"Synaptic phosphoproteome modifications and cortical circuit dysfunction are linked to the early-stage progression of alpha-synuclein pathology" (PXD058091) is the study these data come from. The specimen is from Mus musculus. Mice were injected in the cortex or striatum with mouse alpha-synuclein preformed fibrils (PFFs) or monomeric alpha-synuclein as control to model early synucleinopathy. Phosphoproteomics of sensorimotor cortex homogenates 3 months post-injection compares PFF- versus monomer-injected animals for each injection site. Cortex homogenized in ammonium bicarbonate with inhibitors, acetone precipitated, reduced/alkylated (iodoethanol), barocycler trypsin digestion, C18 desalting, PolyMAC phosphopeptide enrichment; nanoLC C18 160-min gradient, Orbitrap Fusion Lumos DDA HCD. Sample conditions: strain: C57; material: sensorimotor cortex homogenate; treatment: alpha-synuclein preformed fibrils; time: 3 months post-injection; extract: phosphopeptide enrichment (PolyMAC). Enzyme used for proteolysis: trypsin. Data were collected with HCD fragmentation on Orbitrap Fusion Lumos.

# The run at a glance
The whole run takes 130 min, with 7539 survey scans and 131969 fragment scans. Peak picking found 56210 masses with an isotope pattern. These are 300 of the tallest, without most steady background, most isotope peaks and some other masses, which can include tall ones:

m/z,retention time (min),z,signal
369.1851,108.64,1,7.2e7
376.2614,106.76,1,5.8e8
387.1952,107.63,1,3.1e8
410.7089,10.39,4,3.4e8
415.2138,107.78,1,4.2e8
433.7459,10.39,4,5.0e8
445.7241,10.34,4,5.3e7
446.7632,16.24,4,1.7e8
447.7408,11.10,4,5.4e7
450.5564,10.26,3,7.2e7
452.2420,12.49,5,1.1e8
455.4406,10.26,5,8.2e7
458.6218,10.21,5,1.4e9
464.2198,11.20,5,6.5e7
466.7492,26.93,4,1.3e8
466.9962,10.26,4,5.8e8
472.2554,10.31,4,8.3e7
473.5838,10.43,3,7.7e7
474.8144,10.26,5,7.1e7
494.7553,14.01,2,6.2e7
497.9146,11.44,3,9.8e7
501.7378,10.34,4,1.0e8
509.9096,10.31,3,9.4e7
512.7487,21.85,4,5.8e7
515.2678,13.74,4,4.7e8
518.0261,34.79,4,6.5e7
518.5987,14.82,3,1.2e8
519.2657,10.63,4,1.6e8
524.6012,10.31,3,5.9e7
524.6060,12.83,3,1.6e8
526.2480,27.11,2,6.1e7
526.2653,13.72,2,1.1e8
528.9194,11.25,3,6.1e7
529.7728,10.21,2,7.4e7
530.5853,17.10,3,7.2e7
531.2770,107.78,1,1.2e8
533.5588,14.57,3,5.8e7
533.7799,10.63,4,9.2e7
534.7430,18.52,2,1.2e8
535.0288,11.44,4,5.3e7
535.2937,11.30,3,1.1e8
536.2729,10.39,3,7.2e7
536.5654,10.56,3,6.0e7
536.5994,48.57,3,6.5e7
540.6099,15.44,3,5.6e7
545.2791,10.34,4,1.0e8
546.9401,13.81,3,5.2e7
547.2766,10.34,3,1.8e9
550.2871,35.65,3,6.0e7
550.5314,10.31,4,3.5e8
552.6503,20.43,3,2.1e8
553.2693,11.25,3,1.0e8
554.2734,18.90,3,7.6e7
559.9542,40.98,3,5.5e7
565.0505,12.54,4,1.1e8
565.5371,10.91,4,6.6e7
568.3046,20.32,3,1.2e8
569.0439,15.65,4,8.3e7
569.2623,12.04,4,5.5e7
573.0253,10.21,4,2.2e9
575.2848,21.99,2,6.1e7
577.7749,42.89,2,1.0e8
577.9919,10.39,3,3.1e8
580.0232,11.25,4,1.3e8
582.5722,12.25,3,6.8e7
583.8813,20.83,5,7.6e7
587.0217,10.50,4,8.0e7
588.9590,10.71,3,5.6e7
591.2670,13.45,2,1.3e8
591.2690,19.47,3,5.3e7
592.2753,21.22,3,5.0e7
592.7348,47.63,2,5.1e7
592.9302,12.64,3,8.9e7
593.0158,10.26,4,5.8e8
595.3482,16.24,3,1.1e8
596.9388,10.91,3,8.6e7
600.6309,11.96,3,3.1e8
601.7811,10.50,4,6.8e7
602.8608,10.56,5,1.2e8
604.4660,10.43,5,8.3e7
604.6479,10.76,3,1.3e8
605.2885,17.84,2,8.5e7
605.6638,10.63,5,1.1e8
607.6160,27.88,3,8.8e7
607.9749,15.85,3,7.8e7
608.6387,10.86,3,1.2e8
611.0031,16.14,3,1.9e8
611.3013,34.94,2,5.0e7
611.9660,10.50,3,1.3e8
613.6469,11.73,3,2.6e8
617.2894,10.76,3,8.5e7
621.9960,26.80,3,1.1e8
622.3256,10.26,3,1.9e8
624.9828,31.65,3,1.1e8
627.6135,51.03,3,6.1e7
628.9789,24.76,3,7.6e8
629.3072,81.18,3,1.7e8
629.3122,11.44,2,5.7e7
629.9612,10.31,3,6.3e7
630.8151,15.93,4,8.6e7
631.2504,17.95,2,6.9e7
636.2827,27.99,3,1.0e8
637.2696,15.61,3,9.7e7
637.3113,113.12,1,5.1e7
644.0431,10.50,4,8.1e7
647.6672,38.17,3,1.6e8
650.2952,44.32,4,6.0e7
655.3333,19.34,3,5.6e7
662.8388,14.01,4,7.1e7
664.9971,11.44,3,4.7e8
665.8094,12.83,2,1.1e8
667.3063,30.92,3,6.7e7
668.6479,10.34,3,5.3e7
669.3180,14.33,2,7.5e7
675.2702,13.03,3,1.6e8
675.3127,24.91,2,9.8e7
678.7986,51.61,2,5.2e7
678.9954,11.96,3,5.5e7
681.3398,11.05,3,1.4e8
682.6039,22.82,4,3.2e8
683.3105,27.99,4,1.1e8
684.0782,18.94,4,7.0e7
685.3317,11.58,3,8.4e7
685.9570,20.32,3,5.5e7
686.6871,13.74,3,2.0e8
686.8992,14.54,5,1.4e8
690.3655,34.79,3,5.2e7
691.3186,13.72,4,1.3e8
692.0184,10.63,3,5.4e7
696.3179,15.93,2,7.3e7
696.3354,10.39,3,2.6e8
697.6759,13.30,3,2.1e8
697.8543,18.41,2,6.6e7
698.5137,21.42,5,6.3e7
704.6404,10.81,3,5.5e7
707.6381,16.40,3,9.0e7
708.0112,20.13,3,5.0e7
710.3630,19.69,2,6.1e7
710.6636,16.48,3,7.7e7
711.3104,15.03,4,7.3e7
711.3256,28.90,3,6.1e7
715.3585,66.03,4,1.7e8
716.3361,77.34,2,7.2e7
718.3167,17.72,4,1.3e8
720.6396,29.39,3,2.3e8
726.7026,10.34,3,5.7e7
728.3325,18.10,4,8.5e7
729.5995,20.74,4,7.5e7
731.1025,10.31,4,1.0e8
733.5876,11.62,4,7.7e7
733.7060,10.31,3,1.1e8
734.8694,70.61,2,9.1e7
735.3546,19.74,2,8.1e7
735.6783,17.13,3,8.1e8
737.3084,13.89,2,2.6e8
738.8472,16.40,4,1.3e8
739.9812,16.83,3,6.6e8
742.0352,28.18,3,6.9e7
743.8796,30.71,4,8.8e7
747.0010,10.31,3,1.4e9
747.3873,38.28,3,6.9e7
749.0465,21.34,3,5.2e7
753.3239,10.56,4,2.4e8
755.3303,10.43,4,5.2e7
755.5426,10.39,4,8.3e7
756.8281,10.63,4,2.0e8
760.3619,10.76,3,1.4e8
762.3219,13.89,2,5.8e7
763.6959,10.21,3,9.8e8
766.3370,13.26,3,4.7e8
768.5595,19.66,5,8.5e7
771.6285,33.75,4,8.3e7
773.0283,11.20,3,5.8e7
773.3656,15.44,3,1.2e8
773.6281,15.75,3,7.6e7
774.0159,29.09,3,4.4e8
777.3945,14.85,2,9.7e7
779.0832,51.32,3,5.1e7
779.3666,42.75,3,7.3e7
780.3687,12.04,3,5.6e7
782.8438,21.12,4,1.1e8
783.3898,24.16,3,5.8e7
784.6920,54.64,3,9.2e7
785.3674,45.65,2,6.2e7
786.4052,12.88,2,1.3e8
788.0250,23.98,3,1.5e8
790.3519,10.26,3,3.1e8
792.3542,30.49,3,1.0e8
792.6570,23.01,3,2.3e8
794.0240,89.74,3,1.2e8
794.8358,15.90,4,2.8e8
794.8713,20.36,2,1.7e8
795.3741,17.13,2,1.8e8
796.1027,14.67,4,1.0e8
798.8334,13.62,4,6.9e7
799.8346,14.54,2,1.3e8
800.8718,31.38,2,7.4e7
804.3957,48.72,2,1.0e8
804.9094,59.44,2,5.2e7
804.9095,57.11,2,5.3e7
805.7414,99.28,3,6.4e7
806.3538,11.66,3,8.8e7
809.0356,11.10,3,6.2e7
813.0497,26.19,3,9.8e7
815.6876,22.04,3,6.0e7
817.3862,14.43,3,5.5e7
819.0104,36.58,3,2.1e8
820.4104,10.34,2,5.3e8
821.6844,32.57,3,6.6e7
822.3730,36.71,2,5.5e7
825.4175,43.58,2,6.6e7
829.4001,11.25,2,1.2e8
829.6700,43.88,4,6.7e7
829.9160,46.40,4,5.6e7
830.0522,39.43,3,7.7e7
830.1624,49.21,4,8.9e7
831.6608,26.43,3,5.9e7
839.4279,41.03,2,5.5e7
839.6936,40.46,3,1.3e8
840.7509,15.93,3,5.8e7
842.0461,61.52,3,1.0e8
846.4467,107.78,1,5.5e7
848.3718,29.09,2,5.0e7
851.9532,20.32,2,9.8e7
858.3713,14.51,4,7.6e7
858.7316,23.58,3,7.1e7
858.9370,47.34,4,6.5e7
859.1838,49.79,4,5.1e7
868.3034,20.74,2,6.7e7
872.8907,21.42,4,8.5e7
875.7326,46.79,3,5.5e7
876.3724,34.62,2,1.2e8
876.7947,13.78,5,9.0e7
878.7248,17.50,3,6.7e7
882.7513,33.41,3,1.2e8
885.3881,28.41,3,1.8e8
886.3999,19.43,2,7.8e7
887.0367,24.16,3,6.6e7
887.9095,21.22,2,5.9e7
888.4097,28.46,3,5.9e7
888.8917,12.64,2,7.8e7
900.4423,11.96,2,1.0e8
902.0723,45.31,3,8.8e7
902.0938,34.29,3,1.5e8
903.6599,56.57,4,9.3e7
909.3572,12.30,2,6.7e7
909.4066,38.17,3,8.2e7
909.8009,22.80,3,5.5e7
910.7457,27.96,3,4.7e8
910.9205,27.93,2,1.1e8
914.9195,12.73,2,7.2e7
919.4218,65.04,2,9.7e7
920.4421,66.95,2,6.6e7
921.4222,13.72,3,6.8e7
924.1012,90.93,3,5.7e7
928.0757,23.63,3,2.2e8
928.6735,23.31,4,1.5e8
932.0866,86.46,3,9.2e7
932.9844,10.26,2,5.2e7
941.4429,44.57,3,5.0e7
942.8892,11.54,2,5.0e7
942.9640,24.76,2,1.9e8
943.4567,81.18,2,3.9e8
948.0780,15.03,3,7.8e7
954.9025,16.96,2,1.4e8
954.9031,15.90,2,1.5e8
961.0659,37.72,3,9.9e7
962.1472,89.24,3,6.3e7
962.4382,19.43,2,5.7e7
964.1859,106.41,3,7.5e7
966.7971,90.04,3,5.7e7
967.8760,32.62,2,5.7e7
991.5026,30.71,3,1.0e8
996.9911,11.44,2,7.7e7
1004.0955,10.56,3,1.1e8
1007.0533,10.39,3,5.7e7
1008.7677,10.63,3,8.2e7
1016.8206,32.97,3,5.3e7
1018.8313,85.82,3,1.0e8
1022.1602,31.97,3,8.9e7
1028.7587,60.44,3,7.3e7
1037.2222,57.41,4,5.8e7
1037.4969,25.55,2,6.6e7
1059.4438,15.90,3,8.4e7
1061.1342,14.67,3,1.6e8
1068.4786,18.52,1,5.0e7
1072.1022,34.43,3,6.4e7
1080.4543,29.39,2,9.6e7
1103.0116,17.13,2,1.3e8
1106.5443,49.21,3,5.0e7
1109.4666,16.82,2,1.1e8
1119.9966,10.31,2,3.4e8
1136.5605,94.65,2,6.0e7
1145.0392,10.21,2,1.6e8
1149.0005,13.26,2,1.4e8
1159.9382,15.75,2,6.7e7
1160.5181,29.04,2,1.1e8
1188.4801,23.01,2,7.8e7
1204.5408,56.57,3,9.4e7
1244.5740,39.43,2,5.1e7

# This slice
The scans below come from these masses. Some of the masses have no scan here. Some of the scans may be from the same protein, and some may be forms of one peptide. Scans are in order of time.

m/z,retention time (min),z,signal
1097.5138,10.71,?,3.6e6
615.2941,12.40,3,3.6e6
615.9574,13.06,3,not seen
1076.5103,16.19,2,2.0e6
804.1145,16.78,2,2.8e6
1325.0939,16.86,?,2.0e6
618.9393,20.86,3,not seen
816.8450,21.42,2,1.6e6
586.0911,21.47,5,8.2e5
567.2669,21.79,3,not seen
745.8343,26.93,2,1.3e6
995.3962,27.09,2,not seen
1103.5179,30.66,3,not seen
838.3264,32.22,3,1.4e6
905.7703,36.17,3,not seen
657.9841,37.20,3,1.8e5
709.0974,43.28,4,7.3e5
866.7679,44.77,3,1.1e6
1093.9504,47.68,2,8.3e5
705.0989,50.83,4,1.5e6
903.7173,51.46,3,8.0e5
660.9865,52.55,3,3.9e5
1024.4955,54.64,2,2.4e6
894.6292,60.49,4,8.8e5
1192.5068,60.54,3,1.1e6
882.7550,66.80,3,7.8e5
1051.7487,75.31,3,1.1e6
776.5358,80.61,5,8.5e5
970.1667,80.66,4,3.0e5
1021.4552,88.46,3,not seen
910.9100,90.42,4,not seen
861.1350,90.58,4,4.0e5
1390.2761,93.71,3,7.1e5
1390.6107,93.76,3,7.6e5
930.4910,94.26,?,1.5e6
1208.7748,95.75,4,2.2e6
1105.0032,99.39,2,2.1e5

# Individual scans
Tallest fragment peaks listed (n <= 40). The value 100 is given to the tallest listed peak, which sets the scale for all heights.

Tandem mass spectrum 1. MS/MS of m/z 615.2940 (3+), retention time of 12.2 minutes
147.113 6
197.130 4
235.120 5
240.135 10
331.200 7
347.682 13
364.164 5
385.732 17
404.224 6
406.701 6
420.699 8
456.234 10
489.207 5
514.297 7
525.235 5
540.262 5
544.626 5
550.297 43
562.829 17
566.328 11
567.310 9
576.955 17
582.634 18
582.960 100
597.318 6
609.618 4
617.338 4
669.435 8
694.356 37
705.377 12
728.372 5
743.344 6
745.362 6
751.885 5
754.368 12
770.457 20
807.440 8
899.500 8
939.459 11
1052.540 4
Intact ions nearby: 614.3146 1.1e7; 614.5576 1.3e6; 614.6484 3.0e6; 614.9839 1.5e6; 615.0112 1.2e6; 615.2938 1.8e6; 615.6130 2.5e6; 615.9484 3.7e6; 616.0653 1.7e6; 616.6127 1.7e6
Assigned peaks: {"694.356": "y6", "582.634": "p-H3PO4+++", "347.682": "y6++", "939.459": "b10-H3PO4", "420.699": "b9-H3PO4++", "807.440": "y7", "331.200": "y3", "147.113": "y1", "404.224": "y7++", "364.164": "internal PHE", "609.618": "p-NH3+++", "1052.540": "b11-H3PO4"}
Interpretation: ANSKSEGS(+79.97)PVLPHEPSK
ID confidence: 0.70
Could also be: ANS(+79.97)KSEGSPVLPHEPSK (0.10); ANSKS(+79.97)EGSPVLPHEPSK (0.10)
These differ only in where the modification sits.

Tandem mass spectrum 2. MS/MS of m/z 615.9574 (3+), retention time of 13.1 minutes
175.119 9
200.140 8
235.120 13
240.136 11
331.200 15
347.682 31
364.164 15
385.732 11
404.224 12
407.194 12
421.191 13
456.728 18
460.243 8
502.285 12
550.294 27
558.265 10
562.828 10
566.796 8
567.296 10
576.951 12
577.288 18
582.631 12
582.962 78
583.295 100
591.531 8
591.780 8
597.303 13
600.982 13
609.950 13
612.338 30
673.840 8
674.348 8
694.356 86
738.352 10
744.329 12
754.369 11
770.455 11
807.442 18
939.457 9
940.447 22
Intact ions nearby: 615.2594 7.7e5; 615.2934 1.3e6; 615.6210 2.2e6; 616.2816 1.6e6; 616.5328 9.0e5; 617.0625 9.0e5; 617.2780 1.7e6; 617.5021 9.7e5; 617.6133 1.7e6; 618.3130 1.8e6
Assigned peaks: {"583.295": "p-H3PO4+++ 13C", "694.356": "y6", "582.962": "p-H3PO4+++", "347.682": "y6++", "940.447": "b10-H3PO4", "807.442": "y7", "331.200": "y3", "364.164": "internal PHE", "597.303": "y5", "421.191": "b9-H3PO4++", "609.950": "p-NH3+++", "235.120": "internal PH", "404.224": "y7++", "502.285": "y9++", "460.243": "y4"}
Interpretation: AN(+0.98)SKS(+79.97)EGSPVLPHEPSK selected as M+1
ID confidence: 0.85
Could also be: anything else (0.15)

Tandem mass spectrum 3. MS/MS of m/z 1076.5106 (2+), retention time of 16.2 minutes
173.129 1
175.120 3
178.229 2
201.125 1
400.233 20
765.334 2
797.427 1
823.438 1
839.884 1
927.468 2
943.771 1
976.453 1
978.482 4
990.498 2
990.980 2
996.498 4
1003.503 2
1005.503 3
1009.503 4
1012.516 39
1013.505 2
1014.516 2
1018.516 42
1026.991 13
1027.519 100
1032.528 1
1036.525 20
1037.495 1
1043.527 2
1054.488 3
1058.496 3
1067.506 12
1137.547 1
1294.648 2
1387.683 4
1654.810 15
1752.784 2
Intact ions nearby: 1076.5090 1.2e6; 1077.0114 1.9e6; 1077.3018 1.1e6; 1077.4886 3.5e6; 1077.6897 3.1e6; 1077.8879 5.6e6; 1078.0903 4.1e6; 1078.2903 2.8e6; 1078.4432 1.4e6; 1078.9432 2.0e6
Assigned peaks: {"1027.519": "p-H3PO4++", "400.233": "y3", "1654.810": "b18-H3PO4", "1067.506": "p-H2O++", "1387.683": "b15", "175.120": "y1", "765.334": "y6", "927.468": "y19-H3PO4++", "1294.648": "y12-H3PO4", "1752.784": "b18", "976.453": "y19++", "201.125": "b2", "173.129": "a2", "839.884": "y16++"}
Interpretation: TVVSSGSAAGEGEVRPST(+79.97)PQR
ID confidence: 0.75
Could also be: TVVSSGSAAGEGEVRPS(+79.97)TPQR (0.10)
These differ only in where the modification sits.

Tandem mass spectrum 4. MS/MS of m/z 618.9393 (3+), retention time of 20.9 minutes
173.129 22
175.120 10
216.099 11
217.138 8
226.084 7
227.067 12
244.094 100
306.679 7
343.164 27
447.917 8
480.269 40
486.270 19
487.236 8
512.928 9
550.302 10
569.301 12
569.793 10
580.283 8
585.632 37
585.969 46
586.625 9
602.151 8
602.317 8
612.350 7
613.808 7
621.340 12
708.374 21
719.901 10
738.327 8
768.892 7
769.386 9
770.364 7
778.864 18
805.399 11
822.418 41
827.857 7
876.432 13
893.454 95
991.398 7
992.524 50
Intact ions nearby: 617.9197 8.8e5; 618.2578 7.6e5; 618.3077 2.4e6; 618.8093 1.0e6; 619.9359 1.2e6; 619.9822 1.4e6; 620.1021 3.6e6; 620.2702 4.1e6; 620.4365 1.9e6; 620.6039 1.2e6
Assigned peaks: {"173.129": "a2", "486.270": "y5", "778.864": "y15-H3PO4++", "827.857": "y15++", "613.808": "y12++"}
Interpretation: SIS(+79.97)TC(+57.02)GPLDKDDPGGQK
ID confidence: 0.40
Could also be: SIST(+79.97)C(+57.02)GPLDKDDPGGQK (0.15); anything else (0.45)
These differ only in where the modification sits.
Likely co-fragmented peptide: DQVANSAFVER (2+, m/z 618.31): y1 175.120, b2 244.094, b3 343.164, y4 550.302, y5 621.340, y8 893.454

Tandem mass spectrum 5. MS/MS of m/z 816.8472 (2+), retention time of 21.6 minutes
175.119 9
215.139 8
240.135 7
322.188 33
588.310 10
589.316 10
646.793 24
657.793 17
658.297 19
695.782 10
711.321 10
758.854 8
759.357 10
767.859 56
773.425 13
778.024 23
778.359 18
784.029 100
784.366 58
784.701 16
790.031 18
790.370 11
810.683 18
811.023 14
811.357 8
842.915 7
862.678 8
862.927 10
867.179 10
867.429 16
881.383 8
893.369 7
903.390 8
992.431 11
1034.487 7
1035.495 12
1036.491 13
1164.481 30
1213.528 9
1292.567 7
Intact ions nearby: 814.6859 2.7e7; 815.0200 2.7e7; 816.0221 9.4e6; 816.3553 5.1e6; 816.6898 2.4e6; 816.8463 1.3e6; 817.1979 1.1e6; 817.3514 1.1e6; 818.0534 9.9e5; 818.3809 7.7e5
Assigned peaks: {"767.859": "p-H3PO4++", "322.188": "y2", "1164.481": "y10-H3PO4", "646.793": "y11-H3PO4++", "992.431": "y8-H3PO4", "695.782": "y11++", "711.321": "y12-H3PO4++", "1213.528": "b11-H3PO4", "175.119": "y1", "215.139": "a2", "893.369": "y7-H3PO4", "1292.567": "y11-H3PO4"}
Interpretation: IEKGDVS(+79.97)EEEDFR
ID confidence: 0.99

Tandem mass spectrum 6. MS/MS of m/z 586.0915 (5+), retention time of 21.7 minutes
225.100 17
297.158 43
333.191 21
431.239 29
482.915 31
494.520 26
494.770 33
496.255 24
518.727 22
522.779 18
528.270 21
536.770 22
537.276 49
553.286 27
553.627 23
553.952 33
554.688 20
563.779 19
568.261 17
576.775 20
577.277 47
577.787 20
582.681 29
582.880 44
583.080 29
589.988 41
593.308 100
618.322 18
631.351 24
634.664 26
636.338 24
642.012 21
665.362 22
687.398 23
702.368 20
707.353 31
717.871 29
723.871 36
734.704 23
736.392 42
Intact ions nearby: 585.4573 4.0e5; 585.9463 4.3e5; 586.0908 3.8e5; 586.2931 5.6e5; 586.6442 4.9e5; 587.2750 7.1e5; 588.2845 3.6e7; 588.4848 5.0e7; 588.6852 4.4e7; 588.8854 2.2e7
Assigned peaks: {"593.308": "y5", "577.277": "b6-NH3", "582.880": "p-NH3^5 13C", "297.158": "y5++", "707.353": "y6", "582.681": "p-NH3^5", "583.080": "p-NH3^5 13C2", "496.255": "y4", "333.191": "y3"}
Interpretation: GHSAQIAKPVRPGHY(+79.97)PASSPTNPYGTR
ID confidence: 0.30
Could also be: GHSAQIAKPVRPGHYPASS(+79.97)PTNPYGTR (0.10); GHS(+79.97)AQIAKPVRPGHYPASSPTNPYGTR (0.10); GHSAQIAKPVRPGHYPAS(+79.97)SPTNPYGTR (0.05); anything else (0.45)
These differ only in where the modification sits.

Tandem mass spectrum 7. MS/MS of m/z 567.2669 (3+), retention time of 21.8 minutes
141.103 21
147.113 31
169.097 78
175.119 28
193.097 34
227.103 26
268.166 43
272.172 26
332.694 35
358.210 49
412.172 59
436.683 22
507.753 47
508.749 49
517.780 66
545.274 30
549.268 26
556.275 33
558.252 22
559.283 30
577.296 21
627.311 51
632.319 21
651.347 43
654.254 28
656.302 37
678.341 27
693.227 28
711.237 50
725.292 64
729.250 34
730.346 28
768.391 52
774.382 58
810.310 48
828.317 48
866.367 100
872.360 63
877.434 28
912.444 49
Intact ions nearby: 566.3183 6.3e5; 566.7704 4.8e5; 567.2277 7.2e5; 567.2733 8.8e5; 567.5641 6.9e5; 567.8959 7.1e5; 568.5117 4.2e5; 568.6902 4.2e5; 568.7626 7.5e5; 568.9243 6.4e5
Assigned peaks: {"412.172": "y7++", "651.347": "b8", "268.166": "b3", "559.283": "y5", "877.434": "b10", "175.119": "y1"}
Interpretation: VPASPAGAPEPS(+79.97)PGETR
ID confidence: 0.90

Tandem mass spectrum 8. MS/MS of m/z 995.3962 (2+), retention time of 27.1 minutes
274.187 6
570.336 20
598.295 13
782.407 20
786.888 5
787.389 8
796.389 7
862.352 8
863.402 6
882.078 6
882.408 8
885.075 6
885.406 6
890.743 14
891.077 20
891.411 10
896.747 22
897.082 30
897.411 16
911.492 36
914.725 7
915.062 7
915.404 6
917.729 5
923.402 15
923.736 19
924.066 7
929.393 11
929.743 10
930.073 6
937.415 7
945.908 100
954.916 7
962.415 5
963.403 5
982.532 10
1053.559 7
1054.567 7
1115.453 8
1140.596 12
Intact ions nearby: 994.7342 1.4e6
Assigned peaks: {"945.908": "p-H3PO4++", "782.407": "y6", "598.295": "y10-H3PO4++"}
Interpretation: FC(+57.02)SEGDC(+57.02)AIS(+79.97)PPRC(+57.02)PR selected as M+1
ID confidence: 0.55
Could also be: anything else (0.45)

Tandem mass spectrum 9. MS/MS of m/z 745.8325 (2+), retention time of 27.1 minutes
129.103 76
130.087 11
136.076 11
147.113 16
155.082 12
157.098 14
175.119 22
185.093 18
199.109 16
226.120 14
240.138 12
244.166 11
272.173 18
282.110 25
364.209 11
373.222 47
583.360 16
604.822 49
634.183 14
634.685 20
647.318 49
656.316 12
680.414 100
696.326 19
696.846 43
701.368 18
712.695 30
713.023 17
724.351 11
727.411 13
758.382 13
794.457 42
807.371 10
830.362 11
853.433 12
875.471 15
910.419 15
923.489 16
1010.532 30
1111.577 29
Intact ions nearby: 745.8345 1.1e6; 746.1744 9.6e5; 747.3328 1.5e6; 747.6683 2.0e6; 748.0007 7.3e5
Assigned peaks: {"680.414": "y6", "604.822": "y11++", "373.222": "y3", "696.846": "p-H3PO4++", "794.457": "y7", "1010.532": "y9", "1111.577": "y10", "282.110": "b3-H3PO4", "175.119": "y1", "583.360": "y5", "199.109": "internal PT"}
Interpretation: S(+79.97)DPTSENPPLPTR
ID confidence: 0.99

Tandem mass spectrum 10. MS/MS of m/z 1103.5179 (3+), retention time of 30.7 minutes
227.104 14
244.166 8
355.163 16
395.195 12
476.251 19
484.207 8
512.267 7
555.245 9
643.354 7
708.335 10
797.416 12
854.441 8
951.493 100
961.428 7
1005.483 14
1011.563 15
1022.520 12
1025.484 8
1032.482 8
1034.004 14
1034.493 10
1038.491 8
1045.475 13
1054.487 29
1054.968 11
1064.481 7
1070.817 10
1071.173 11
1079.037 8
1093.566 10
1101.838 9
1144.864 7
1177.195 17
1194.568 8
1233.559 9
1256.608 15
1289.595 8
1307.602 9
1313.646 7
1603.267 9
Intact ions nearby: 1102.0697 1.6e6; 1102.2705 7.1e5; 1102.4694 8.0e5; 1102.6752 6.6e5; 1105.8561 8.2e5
Assigned peaks: none
Interpretation: no reliable match

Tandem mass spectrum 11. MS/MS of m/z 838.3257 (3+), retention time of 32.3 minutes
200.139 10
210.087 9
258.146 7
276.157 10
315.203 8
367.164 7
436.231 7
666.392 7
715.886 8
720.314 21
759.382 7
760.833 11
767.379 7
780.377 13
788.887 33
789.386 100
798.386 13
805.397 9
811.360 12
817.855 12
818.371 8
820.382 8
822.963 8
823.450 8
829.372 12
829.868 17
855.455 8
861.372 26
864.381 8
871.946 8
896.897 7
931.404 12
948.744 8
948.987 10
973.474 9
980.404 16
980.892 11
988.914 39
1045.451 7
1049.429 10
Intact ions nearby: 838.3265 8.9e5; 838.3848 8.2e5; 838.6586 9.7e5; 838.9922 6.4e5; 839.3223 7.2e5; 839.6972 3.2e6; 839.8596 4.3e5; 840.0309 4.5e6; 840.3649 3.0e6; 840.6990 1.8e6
Assigned peaks: {"988.914": "y18-H3PO4++", "861.372": "y15++", "980.404": "y17++", "817.855": "y14++", "931.404": "y17-H3PO4++", "760.833": "y13++", "1049.429": "y9", "276.157": "y2", "896.897": "y16++", "258.146": "y2-H2O", "1045.451": "y19-H3PO4++"}
Interpretation: AS(+79.97)SIDS(+79.97)ASNTELQTHDMSSDEK
ID confidence: 0.55
Could also be: ASS(+79.97)IDS(+79.97)ASNTELQTHDMSSDEK (0.30)
These differ only in where the modification sits.

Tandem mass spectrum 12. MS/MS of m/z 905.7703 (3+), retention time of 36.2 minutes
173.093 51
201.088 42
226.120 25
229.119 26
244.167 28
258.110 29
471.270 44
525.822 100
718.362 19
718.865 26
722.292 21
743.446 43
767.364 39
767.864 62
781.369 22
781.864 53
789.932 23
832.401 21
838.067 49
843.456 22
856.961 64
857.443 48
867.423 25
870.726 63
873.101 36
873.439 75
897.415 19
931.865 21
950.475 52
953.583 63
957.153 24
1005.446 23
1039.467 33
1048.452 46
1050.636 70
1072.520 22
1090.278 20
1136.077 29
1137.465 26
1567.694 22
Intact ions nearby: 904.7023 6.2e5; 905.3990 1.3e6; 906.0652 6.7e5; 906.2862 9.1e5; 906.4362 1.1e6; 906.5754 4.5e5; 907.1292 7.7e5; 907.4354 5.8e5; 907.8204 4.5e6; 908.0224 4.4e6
Assigned peaks: {"525.822": "y9++", "1050.636": "y9", "953.583": "y8", "743.446": "y6", "1039.467": "b9-H3PO4", "229.119": "b2", "789.932": "y14++", "1567.694": "b14-H3PO4"}
Interpretation: VEMPRQNS(+79.97)DPTSENPPLPTRIEK
ID confidence: 0.60
Could also be: anything else (0.40)

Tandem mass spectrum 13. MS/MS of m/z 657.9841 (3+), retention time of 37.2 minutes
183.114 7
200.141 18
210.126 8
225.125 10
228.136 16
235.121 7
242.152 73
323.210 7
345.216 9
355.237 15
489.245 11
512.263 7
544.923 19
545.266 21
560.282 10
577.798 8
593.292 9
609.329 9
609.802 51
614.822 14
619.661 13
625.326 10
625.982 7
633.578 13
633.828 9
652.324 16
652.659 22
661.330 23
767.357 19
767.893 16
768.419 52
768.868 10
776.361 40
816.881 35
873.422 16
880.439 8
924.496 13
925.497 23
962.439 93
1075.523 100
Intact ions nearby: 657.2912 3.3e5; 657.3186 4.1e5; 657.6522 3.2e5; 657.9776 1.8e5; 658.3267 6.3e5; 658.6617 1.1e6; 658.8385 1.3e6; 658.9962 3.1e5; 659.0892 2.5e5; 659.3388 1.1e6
Assigned peaks: none
Interpretation: no reliable match

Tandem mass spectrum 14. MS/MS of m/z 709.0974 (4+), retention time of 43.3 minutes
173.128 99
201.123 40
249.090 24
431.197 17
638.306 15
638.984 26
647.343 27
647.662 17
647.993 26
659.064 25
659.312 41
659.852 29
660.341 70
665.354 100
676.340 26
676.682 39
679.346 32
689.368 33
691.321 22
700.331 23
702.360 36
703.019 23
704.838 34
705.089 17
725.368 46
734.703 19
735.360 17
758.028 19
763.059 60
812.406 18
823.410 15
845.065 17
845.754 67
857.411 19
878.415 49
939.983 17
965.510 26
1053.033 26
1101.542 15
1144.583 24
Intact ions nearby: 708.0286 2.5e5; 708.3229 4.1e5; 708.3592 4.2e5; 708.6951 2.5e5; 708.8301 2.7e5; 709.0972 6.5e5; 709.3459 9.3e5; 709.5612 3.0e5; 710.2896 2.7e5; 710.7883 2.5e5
Assigned peaks: {"173.128": "a2", "878.415": "y21+++", "659.312": "y21++++ 13C", "201.123": "b2", "702.360": "y17+++", "704.838": "p-NH3++++", "689.368": "y5", "1053.033": "y17++", "965.510": "y7", "659.064": "y21++++", "758.028": "y18+++", "857.411": "b8-H3PO4", "705.089": "p-NH3++++ 13C", "431.197": "b4-H2O", "939.983": "y15++"}
Interpretation: TVTM(+15.99)IS(+79.97)PEDEQKGEKVYLYTHLR
ID confidence: 0.80
Could also be: TVT(+79.97)M(+15.99)ISPEDEQKGEKVYLYTHLR (0.10)
These differ only in where the modification sits.

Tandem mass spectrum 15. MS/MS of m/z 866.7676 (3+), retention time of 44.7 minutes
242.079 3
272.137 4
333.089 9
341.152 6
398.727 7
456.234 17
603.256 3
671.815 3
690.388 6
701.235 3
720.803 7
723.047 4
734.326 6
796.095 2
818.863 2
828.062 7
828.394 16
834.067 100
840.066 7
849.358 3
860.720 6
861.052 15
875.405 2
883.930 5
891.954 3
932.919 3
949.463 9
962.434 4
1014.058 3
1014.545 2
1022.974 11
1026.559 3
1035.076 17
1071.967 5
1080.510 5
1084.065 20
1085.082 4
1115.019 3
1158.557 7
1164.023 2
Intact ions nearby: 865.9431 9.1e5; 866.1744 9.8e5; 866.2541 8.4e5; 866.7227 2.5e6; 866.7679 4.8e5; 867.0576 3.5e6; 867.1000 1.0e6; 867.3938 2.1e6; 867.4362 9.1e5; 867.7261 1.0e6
Assigned peaks: {"1084.065": "y19++", "1035.076": "y19-H3PO4++", "333.089": "b3", "398.727": "y7++", "1158.557": "b10"}
Interpretation: DGC(+57.02)VPVFQVRPTAPPT(+79.97)PSSRPPR
ID confidence: 0.40
Could also be: DGC(+57.02)VPVFQVRPT(+79.97)APPTPSSRPPR (0.05); DGC(+57.02)VPVFQVRPTAPPTPSS(+79.97)RPPR (0.05); anything else (0.50)
These differ only in where the modification sits.

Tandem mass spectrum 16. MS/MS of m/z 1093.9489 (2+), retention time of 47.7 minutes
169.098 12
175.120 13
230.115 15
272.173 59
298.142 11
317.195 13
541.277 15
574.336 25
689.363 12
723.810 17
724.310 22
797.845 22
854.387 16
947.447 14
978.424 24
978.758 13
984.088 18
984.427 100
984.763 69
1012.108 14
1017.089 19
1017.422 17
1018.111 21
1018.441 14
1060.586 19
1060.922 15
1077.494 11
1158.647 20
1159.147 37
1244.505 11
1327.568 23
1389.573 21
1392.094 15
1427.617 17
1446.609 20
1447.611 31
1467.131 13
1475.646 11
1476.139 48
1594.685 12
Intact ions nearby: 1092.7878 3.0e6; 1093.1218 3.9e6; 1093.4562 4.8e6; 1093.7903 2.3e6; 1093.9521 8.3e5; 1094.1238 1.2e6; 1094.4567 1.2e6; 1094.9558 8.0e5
Assigned peaks: {"272.173": "y2", "1389.573": "y12", "541.277": "y5", "175.120": "y1"}
Interpretation: S(+79.97)SSEITLSEC(+57.02)DVEEPGDPR
ID confidence: 0.45
Could also be: SSSEIT(+79.97)LSEC(+57.02)DVEEPGDPR (0.05); anything else (0.50)
These differ only in where the modification sits.

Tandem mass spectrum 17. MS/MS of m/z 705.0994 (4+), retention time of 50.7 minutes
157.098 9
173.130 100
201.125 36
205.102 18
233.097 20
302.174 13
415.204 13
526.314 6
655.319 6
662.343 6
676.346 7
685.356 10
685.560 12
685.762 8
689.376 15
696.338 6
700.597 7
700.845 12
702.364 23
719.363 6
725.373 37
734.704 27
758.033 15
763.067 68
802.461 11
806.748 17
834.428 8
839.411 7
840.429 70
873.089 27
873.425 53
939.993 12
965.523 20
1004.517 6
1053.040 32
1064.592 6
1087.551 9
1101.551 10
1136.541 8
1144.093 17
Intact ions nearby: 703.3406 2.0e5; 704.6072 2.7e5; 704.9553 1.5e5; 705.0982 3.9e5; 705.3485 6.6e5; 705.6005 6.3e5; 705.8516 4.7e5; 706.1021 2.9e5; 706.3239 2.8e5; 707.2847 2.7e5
Assigned peaks: {"173.130": "a2", "873.425": "y21+++ 13C", "201.125": "b2", "1053.040": "y17++", "873.089": "y21+++", "702.364": "y17+++", "233.097": "internal TM", "965.523": "y7", "205.102": "internal TM-CO", "1144.093": "y19-H3PO4++", "758.033": "y18+++", "689.376": "y5", "302.174": "b3", "415.204": "b4-H2O", "939.993": "y15++", "700.845": "p-NH3++++", "802.461": "y6", "1087.551": "y18-H3PO4++", "1136.541": "y18++", "700.597": "p-H2O++++", "839.411": "y20+++", "526.314": "y4", "1004.517": "y16++", "1064.592": "y8"}
Interpretation: TVTMIS(+79.97)PEDEQKGEKVYLYTHLR
ID confidence: 0.99

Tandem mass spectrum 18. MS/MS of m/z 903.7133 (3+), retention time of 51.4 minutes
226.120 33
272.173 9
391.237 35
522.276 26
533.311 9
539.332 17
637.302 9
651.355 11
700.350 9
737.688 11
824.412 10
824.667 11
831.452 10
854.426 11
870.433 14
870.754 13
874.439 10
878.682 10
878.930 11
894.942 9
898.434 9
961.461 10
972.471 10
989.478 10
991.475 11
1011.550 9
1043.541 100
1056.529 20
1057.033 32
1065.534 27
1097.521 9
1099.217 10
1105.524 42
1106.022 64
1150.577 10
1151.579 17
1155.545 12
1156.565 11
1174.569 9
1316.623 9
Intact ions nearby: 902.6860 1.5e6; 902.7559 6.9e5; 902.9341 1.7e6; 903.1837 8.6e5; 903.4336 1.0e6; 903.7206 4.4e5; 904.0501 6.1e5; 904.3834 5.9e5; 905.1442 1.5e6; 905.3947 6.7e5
Assigned peaks: {"1043.541": "y9", "522.276": "y9++", "831.452": "y7", "1316.623": "y12"}
Interpretation: S(+79.97)SSNESFSSNQSADSAPDEETLALR
ID confidence: 0.20
Could also be: SSSNES(+79.97)FSSNQSADSAPDEETLALR (0.10); SS(+79.97)SNESFSSNQSADSAPDEETLALR (0.10); SSS(+79.97)NESFSSNQSADSAPDEETLALR (0.10); anything else (0.50)
These differ only in where the modification sits.

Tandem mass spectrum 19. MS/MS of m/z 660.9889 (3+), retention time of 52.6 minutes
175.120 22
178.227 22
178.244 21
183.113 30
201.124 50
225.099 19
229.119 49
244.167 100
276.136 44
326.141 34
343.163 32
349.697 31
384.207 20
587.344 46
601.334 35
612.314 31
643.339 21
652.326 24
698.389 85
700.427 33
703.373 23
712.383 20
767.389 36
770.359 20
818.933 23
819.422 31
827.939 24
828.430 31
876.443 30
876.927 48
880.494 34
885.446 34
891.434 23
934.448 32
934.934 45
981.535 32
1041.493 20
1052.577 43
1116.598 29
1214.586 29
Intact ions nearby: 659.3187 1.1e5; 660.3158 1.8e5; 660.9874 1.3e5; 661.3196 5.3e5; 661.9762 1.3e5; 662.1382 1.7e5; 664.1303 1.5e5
Assigned peaks: {"244.167": "y2", "201.124": "a2", "229.119": "b2", "587.344": "y5", "885.446": "y16-H3PO4++", "700.427": "y6", "343.163": "b3", "1116.598": "y10-H3PO4", "1214.586": "y10", "770.359": "y13++"}
Interpretation: LDNVSHTPSS(+79.97)YIETLPK
ID confidence: 0.50
Could also be: LDNVSHTPS(+79.97)SYIETLPK (0.35); LDNVSHT(+79.97)PSSYIETLPK (0.05)
These differ only in where the modification sits.

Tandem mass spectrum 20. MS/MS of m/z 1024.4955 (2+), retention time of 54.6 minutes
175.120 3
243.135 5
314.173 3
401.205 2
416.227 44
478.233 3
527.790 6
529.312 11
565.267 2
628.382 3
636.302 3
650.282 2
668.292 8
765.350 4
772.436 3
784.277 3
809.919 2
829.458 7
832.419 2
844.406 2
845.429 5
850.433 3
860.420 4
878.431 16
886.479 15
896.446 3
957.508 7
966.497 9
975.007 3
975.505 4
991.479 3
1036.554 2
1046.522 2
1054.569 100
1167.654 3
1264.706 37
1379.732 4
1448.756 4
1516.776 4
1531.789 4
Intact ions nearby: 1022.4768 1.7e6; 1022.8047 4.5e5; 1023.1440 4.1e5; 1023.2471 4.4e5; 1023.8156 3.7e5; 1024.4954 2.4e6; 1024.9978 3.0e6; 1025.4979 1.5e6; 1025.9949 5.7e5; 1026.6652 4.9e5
Assigned peaks: {"1054.569": "y12", "416.227": "y4", "1264.706": "y14", "886.479": "y10", "529.312": "y5", "957.508": "y11", "829.458": "y9", "527.790": "y12++", "243.135": "b2", "975.505": "p-H3PO4++", "765.350": "y16-NH3++", "1379.732": "y15", "1448.756": "y16-H3PO4", "1167.654": "y13", "314.173": "b3", "175.120": "y1", "772.436": "y8", "784.277": "b7", "896.446": "b9-H3PO4", "628.382": "y6", "1036.554": "y12-H2O", "401.205": "b4"}
Interpretation: LEASTS(+79.97)DPLPAGGGSVLPGSR
ID confidence: 0.75
Could also be: LEAST(+79.97)SDPLPAGGGSVLPGSR (0.20)
These differ only in where the modification sits.

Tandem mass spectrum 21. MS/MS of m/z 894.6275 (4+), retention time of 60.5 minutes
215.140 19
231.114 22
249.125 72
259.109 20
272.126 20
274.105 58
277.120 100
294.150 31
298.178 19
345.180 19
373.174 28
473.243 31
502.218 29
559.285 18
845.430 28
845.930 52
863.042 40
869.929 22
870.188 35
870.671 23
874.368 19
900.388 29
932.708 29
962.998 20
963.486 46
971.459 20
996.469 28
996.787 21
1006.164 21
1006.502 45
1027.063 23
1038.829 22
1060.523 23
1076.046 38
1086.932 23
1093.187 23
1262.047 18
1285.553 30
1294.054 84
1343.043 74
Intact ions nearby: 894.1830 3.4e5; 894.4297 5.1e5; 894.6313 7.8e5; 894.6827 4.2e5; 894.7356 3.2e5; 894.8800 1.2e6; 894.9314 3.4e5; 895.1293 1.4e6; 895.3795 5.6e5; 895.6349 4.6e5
Assigned peaks: {"277.120": "b2", "1294.054": "y23-H3PO4++", "1343.043": "y23++", "249.125": "a2", "274.105": "internal TGD", "473.243": "b4-H2O", "294.150": "y2", "502.218": "internal EEDK", "373.174": "internal EDK", "259.109": "b2-H2O", "272.126": "internal GDV", "345.180": "y3-CH4SO", "874.368": "y15++"}
Interpretation: EFITGDVEPTDAES(+79.97)AWHSENEEEDKLAGDM(+15.99)K
ID confidence: 0.40
Could also be: EFITGDVEPT(+79.97)DAESAWHSENEEEDKLAGDM(+15.99)K (0.10); EFITGDVEPTDAESAWHS(+79.97)ENEEEDKLAGDM(+15.99)K (0.10); anything else (0.40)
These differ only in where the modification sits.

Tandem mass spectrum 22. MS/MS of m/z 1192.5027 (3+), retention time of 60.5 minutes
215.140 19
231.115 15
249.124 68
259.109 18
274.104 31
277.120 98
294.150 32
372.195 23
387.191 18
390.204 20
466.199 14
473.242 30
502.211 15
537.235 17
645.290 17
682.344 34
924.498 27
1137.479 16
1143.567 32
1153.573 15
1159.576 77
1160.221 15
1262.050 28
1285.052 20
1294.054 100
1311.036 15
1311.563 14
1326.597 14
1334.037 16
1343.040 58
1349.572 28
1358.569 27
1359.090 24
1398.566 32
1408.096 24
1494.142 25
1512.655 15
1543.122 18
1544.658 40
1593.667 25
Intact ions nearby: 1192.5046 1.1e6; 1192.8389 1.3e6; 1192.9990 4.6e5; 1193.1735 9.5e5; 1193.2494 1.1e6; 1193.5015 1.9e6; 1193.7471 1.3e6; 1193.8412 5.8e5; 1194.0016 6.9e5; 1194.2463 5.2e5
Assigned peaks: {"1294.054": "y23-H3PO4++", "277.120": "b2", "249.124": "a2", "1343.040": "y23++", "1398.566": "y24-H2O++", "294.150": "y2", "274.104": "internal TGD", "473.242": "b4-H2O", "1358.569": "y24-H3PO4++", "1494.142": "y27-H3PO4++", "372.195": "b3-H2O", "390.204": "b3", "215.140": "internal IT", "387.191": "internal ITGD", "1543.122": "y27++", "259.109": "b2-H2O", "537.235": "y5", "645.290": "b6-H2O", "1334.037": "y23-H2O++", "1137.479": "y20-H3PO4++", "1311.036": "y23-CH4SO++", "466.199": "y4"}
Interpretation: EFITGDVEPTDAESAWHS(+79.97)ENEEEDKLAGDM(+15.99)K
ID confidence: 0.85
Could also be: anything else (0.15)

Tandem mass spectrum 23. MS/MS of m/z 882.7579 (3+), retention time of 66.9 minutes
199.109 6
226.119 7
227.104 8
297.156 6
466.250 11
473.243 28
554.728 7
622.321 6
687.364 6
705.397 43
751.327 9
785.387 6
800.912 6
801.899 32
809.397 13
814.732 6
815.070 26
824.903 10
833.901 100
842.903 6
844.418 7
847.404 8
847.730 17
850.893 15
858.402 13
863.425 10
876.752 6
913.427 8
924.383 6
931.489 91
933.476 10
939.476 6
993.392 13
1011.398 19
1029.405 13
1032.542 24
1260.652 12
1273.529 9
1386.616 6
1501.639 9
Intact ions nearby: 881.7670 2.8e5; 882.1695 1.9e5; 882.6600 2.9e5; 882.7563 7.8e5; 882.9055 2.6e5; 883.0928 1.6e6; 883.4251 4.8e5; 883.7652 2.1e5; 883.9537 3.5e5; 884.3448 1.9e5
Assigned peaks: {"931.489": "y9", "705.397": "y7", "473.243": "internal PFLD", "1032.542": "y10", "1011.398": "b11-H2O", "1029.405": "b11", "809.397": "b17-H3PO4++", "1260.652": "y12", "466.250": "y9++", "1273.529": "b13", "1501.639": "b15", "751.327": "b15++", "227.104": "internal PE", "554.728": "b12-H2O++", "226.119": "internal PGA", "199.109": "internal TP", "622.321": "y12-NH3++", "1386.616": "b14", "876.752": "p-H2O+++", "297.156": "internal PGAA"}
Interpretation: RVSGGSGS(+79.97)SSSPFLDLTPEPGAAVYK
ID confidence: 0.20
Could also be: RVSGGS(+79.97)GSSSSPFLDLTPEPGAAVYK (0.20); RVSGGSGSS(+79.97)SSPFLDLTPEPGAAVYK (0.15); RVS(+79.97)GGSGSSSSPFLDLTPEPGAAVYK (0.15); anything else (0.30)
These differ only in where the modification sits.

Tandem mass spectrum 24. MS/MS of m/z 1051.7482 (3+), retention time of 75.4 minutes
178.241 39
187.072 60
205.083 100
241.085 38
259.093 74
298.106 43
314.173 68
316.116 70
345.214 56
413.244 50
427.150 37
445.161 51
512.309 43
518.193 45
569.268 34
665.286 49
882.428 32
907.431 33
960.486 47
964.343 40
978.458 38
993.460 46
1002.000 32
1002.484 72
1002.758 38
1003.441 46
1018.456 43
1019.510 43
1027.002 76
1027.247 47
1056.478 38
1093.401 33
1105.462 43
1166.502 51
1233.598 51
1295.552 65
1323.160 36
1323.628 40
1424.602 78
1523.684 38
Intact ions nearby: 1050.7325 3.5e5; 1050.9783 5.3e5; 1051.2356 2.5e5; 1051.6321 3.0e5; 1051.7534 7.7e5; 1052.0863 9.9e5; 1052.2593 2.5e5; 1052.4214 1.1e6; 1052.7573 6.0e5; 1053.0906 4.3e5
Assigned peaks: {"1424.602": "b12", "259.093": "y2-H2O", "316.116": "y3-H2O", "314.173": "internal ALE", "1295.552": "b11", "1166.502": "b10", "445.161": "y4-H2O", "1003.441": "b9", "518.193": "b5", "964.343": "y9", "1523.684": "b13", "1093.401": "y10"}
Interpretation: EDMAALEKDYEEVGVDS(+79.97)VEGEGEEEGEE
ID confidence: 0.85
Could also be: anything else (0.15)

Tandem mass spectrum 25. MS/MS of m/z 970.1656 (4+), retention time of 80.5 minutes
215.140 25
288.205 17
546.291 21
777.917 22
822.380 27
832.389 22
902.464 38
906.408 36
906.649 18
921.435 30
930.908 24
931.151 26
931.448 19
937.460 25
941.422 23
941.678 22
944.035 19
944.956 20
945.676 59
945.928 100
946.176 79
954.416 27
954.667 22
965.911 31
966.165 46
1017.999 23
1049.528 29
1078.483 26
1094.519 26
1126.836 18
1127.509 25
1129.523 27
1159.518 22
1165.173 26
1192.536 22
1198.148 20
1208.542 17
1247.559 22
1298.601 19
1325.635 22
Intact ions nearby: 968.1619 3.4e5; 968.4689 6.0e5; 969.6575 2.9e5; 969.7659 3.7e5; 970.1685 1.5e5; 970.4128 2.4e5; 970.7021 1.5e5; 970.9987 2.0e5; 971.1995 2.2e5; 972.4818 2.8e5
Assigned peaks: {"945.928": "p-H3PO4++++ 13C", "946.176": "p-H3PO4++++ 13C2", "945.676": "p-H3PO4++++", "966.165": "p-NH3++++ 13C", "902.464": "y7", "965.911": "p-NH3++++", "1049.528": "y8", "1325.635": "y10", "1247.559": "y19++", "546.291": "y4", "288.205": "y2"}
Interpretation: S(+79.97)AKDSDDEEEVVHVDRDHFM(+15.99)DEFFEQVEEIR
ID confidence: 0.40
Could also be: SAKDS(+79.97)DDEEEVVHVDRDHFM(+15.99)DEFFEQVEEIR (0.20); anything else (0.40)
These differ only in where the modification sits.

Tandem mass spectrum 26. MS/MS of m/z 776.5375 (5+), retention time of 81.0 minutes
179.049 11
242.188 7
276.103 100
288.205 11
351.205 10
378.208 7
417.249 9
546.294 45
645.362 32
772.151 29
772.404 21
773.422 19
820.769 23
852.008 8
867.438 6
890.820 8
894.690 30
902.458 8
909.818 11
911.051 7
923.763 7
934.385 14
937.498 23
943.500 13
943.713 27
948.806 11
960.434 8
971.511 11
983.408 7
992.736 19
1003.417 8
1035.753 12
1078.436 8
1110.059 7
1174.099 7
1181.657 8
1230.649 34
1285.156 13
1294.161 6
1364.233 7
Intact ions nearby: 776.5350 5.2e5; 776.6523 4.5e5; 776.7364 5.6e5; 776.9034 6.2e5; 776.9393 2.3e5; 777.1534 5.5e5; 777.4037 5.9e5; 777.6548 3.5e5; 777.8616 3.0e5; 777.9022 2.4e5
Assigned peaks: {"546.294": "y4", "645.362": "y5", "894.690": "b22+++", "943.713": "b23+++", "773.422": "y6", "992.736": "b24+++", "1035.753": "b25+++", "288.205": "y2", "417.249": "y3", "902.458": "y7", "1078.436": "b26+++", "378.208": "y6-H2O++"}
Interpretation: S(+79.97)AKDSDDEEEVVHVDRDHFM(+15.99)DEFFEQVEEIR selected as M+1
ID confidence: 0.45
Could also be: SAKDS(+79.97)DDEEEVVHVDRDHFM(+15.99)DEFFEQVEEIR selected as M+1 (0.40)
These differ only in where the modification sits.

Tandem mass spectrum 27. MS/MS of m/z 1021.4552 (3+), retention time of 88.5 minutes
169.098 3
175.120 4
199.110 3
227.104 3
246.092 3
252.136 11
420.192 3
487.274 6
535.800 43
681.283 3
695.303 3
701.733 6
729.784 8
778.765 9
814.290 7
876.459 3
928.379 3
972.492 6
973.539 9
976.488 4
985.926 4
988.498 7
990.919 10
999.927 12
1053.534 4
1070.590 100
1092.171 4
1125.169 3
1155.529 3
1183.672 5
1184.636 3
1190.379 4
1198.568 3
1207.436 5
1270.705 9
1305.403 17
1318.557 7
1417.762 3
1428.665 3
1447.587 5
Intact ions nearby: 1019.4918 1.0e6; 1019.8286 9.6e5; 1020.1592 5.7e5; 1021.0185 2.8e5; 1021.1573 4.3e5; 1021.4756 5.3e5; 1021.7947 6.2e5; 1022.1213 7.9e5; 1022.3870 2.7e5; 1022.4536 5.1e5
Assigned peaks: {"1070.590": "y10", "535.800": "y10++", "1305.403": "b11", "1270.705": "y12", "973.539": "y9", "487.274": "y9++", "1183.672": "y11", "1207.436": "b11-H3PO4", "1190.379": "b10", "175.120": "y1", "420.192": "b4", "1417.762": "y13", "169.098": "internal PA", "199.110": "internal PE-CO", "227.104": "internal PE"}
Interpretation: FGQSPS(+79.97)C(+57.02)AC(+57.02)DDPATAFSLPPEVATSTLR
ID confidence: 0.65
Could also be: FGQS(+79.97)PSC(+57.02)AC(+57.02)DDPATAFSLPPEVATSTLR (0.25)
These differ only in where the modification sits.

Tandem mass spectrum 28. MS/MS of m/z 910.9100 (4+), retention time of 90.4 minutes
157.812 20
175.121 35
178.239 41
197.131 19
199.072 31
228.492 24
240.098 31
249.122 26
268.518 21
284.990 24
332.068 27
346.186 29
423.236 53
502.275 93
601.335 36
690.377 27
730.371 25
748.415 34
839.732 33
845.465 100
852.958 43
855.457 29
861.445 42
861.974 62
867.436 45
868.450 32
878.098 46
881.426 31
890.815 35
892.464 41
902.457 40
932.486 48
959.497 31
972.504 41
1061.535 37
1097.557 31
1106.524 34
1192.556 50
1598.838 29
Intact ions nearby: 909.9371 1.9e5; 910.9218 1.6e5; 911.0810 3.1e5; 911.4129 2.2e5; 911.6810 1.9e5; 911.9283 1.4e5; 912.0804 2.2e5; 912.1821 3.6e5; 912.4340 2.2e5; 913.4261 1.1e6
Assigned peaks: {"845.465": "y8", "502.275": "y5", "423.236": "y8++", "932.486": "y9", "1061.535": "y10", "601.335": "y6", "175.121": "y1", "748.415": "y7", "1097.557": "b9", "346.186": "y3", "730.371": "b12++"}
Interpretation: ERPPFIDLETFNAGS(+79.97)DAGSDSEYESPFVGVGNR selected as M+1
ID confidence: 0.30
Could also be: ERPPFIDLETFNAGSDAGS(+79.97)DSEYESPFVGVGNR selected as M+1 (0.25); ERPPFIDLETFNAGSDAGSDS(+79.97)EYESPFVGVGNR selected as M+1 (0.20); ERPPFIDLET(+79.97)FNAGSDAGSDSEYESPFVGVGNR selected as M+1 (0.05); anything else (0.20)
These differ only in where the modification sits.

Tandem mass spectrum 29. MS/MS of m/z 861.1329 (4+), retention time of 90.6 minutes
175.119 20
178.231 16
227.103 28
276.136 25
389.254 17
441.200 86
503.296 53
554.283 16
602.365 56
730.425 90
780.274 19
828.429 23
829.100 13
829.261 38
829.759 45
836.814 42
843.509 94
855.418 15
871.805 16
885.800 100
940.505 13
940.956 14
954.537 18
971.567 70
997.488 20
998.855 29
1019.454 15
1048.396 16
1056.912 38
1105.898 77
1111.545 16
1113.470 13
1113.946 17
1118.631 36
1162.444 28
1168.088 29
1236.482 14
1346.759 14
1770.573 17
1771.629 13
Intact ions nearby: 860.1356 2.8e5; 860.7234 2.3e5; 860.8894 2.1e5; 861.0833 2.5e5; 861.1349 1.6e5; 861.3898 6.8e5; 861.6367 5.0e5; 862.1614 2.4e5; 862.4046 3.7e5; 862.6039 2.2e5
Assigned peaks: {"885.800": "b16++", "843.509": "y7", "730.425": "y6", "441.200": "internal PEVD", "1105.898": "b20++", "971.567": "y8", "602.365": "y5", "503.296": "y4", "829.759": "b15++ 13C", "836.814": "b16-H3PO4++", "829.261": "b15++", "1056.912": "b20-H3PO4++", "1118.631": "y9", "998.855": "b18++", "1168.088": "y20-NH3++", "1162.444": "b21++", "227.103": "internal PE", "276.136": "internal FQ", "175.119": "y1", "780.274": "b15-H3PO4++", "954.537": "y8-NH3", "1770.573": "b16", "389.254": "y3", "1048.396": "b19++", "554.283": "internal PEVDL", "1346.759": "y11"}
Interpretation: KAS(+79.97)DDGGDS(+79.97)PEHDADIPEVDLFQLQVNTLR
ID confidence: 0.90

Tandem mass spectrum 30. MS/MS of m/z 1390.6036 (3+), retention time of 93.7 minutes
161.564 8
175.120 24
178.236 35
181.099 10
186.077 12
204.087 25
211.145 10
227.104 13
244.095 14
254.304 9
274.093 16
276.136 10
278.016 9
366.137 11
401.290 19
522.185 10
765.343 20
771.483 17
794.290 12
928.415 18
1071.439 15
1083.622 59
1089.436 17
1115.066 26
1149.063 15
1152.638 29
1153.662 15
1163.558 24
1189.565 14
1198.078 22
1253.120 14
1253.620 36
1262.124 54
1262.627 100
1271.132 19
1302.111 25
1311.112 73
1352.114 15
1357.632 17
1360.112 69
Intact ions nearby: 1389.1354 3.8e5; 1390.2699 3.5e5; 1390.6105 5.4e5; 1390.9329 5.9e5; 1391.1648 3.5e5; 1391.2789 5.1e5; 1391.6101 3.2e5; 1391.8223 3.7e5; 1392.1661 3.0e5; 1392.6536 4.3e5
Assigned peaks: {"1311.112": "y23-H3PO4++", "1360.112": "y23++", "1083.622": "y9", "1152.638": "y10-H3PO4", "175.120": "y1", "1163.558": "y20++", "1198.078": "y21-H3PO4++", "765.343": "b7", "401.290": "y3", "928.415": "b8", "771.483": "y6", "244.095": "b3-H2O", "227.104": "internal PE", "276.136": "internal FQ"}
Interpretation: SSSFQDLYC(+57.02)MMVPES(+79.97)PTSDYTEGPKS(+79.97)PSQQEILLR selected as M+2
ID confidence: 0.80
Could also be: anything else (0.20)

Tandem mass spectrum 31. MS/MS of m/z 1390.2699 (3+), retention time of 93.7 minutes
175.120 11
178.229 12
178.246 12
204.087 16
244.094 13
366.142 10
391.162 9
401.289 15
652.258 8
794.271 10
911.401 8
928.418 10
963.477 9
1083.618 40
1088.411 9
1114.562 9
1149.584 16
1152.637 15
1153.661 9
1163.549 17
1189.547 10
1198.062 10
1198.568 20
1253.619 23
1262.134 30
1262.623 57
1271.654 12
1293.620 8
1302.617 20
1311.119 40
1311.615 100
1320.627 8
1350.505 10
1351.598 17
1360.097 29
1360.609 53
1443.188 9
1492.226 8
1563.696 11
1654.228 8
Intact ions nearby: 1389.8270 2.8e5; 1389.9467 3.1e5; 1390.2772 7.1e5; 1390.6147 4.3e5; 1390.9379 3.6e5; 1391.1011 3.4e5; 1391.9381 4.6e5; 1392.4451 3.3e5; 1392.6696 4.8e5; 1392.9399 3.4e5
Assigned peaks: {"1311.615": "y23-H3PO4++ 13C", "1360.609": "y23++ 13C", "1311.119": "y23-H3PO4++", "1083.618": "y9", "1360.097": "y23++", "1198.568": "y21-H3PO4++ 13C", "1163.549": "y20++", "1351.598": "y23-NH3++", "401.289": "y3", "1152.637": "y10-H3PO4", "244.094": "b3-H2O", "175.120": "y1", "1198.062": "y21-H3PO4++", "928.418": "b8", "1350.505": "b11", "1114.562": "y20-H3PO4++", "963.477": "y16++", "391.162": "b4-H2O", "652.258": "b6"}
Interpretation: SSSFQDLYC(+57.02)MMVPES(+79.97)PTSDYTEGPKS(+79.97)PSQQEILLR selected as M+1
ID confidence: 0.85
Could also be: anything else (0.15)

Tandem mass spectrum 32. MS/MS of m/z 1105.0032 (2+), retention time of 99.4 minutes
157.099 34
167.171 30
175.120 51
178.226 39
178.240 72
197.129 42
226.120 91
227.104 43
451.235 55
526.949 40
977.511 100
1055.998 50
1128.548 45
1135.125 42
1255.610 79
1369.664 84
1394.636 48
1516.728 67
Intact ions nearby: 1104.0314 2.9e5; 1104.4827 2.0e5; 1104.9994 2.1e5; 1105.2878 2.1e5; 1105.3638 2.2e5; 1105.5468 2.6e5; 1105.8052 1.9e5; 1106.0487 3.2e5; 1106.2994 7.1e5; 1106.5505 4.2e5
Assigned peaks: {"977.511": "y8", "1369.664": "y11", "1255.610": "y10", "1516.728": "y12", "451.235": "y3", "175.120": "y1", "1055.998": "p-H3PO4++"}
Interpretation: SNIS(+79.97)PNFNFMGQLLDFER
ID confidence: 0.70
Could also be: S(+79.97)NISPNFNFMGQLLDFER (0.20)
These differ only in where the modification sits.

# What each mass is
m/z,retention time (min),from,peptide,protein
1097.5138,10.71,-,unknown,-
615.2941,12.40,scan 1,ANSKSEGS(+79.97)PVLPHEPSK (site uncertain),Tnik
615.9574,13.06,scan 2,AN(+0.98)SKS(+79.97)EGSPVLPHEPSK selected as M+1,Tnik
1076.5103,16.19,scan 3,TVVSSGSAAGEGEVRPST(+79.97)PQR (site uncertain),Xkr4
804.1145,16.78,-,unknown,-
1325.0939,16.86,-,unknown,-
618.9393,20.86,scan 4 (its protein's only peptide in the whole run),SIS(+79.97)TC(+57.02)GPLDKDDPGGQK (only a guess),"Dennd4a, if the peptide is right (rests on one peptide)"
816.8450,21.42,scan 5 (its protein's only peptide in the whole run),IEKGDVS(+79.97)EEEDFR,Gsg1l (rests on one peptide)
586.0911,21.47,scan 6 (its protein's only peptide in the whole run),GHSAQIAKPVRPGHY(+79.97)PASSPTNPYGTR (only a guess),"Kif5a, if the peptide is right (rests on one peptide)"
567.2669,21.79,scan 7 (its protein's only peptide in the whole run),VPASPAGAPEPS(+79.97)PGETR,Tmem271rt (rests on one peptide)
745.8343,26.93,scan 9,S(+79.97)DPTSENPPLPTR,Tnik
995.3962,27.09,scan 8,FC(+57.02)SEGDC(+57.02)AIS(+79.97)PPRC(+57.02)PR selected as M+1 (uncertain),"Psd, if the peptide is right"
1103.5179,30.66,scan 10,unknown,-
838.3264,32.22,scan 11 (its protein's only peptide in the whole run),AS(+79.97)SIDS(+79.97)ASNTELQTHDMSSDEK (site uncertain),Lrba (rests on one peptide)
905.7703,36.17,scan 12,VEMPRQNS(+79.97)DPTSENPPLPTRIEK (uncertain),"Tnik, if the peptide is right"
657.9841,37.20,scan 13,unknown,-
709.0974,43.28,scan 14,TVTM(+15.99)IS(+79.97)PEDEQKGEKVYLYTHLR (site uncertain),Kiaa0513
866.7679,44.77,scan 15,DGC(+57.02)VPVFQVRPTAPPT(+79.97)PSSRPPR (only a guess),"Xkr4, if the peptide is right"
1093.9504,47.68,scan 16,S(+79.97)SSEITLSEC(+57.02)DVEEPGDPR (only a guess),"Sipa1l3, if the peptide is right"
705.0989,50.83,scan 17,TVTMIS(+79.97)PEDEQKGEKVYLYTHLR,Kiaa0513
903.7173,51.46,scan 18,S(+79.97)SSNESFSSNQSADSAPDEETLALR (only a guess),"Kiaa0513, if the peptide is right"
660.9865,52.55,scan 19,LDNVSHTPSS(+79.97)YIETLPK (site uncertain),Nap1l4
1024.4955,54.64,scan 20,LEASTS(+79.97)DPLPAGGGSVLPGSR (site uncertain),Psd
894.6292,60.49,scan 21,EFITGDVEPTDAES(+79.97)AWHSENEEEDKLAGDM(+15.99)K (only a guess),"Nap1l4, if the peptide is right"
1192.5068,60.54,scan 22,EFITGDVEPTDAESAWHS(+79.97)ENEEEDKLAGDM(+15.99)K,Nap1l4
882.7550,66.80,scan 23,RVSGGSGS(+79.97)SSSPFLDLTPEPGAAVYK (only a guess),"Psd, if the peptide is right"
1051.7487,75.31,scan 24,EDMAALEKDYEEVGVDS(+79.97)VEGEGEEEGEE,Tuba1a (or a close relative)
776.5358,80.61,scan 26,S(+79.97)AKDSDDEEEVVHVDRDHFM(+15.99)DEFFEQVEEIR selected as M+1 (site uncertain),Stx1b
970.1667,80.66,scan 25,S(+79.97)AKDSDDEEEVVHVDRDHFM(+15.99)DEFFEQVEEIR (only a guess),"Stx1b, if the peptide is right"
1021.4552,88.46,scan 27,FGQSPS(+79.97)C(+57.02)AC(+57.02)DDPATAFSLPPEVATSTLR (site uncertain),Xkr4
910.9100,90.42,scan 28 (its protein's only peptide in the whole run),ERPPFIDLETFNAGS(+79.97)DAGSDSEYESPFVGVGNR selected as M+1 (site uncertain),Slc39a3 (rests on one peptide)
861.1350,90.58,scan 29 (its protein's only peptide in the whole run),KAS(+79.97)DDGGDS(+79.97)PEHDADIPEVDLFQLQVNTLR,Sap30l (rests on one peptide)
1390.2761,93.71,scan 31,SSSFQDLYC(+57.02)MMVPES(+79.97)PTSDYTEGPKS(+79.97)PSQQEILLR selected as M+1,Dagla
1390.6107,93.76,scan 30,SSSFQDLYC(+57.02)MMVPES(+79.97)PTSDYTEGPKS(+79.97)PSQQEILLR selected as M+2 (uncertain),"Dagla, if the peptide is right"
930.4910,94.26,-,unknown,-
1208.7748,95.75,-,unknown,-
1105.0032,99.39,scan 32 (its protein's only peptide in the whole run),SNIS(+79.97)PNFNFMGQLLDFER (site uncertain),Dusp7 (or a close relative) (rests on one peptide)

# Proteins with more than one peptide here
- Scans 1, 2 and 9: 2 peptides of Traf2 and NCK-interacting protein kinase (Tnik, P83510). These scans cover residues 611-623 and 733-749 of its 1323 residues. Scan 12 may belong here too.
- Scans 3 and 27: 2 peptides of XK-related protein 4 (Xkr4, Q5GH67). These scans cover residues 191-211 and 517-544 of its 647 residues. Scan 15 may belong here too.
- Scans 19 and 22: 2 peptides of Nucleosome assembly protein 1-like 4 (Nap1l4, Q78ZA7). These scans cover residues 45-61 and 108-138 of its 375 residues. Scan 21 may belong here too.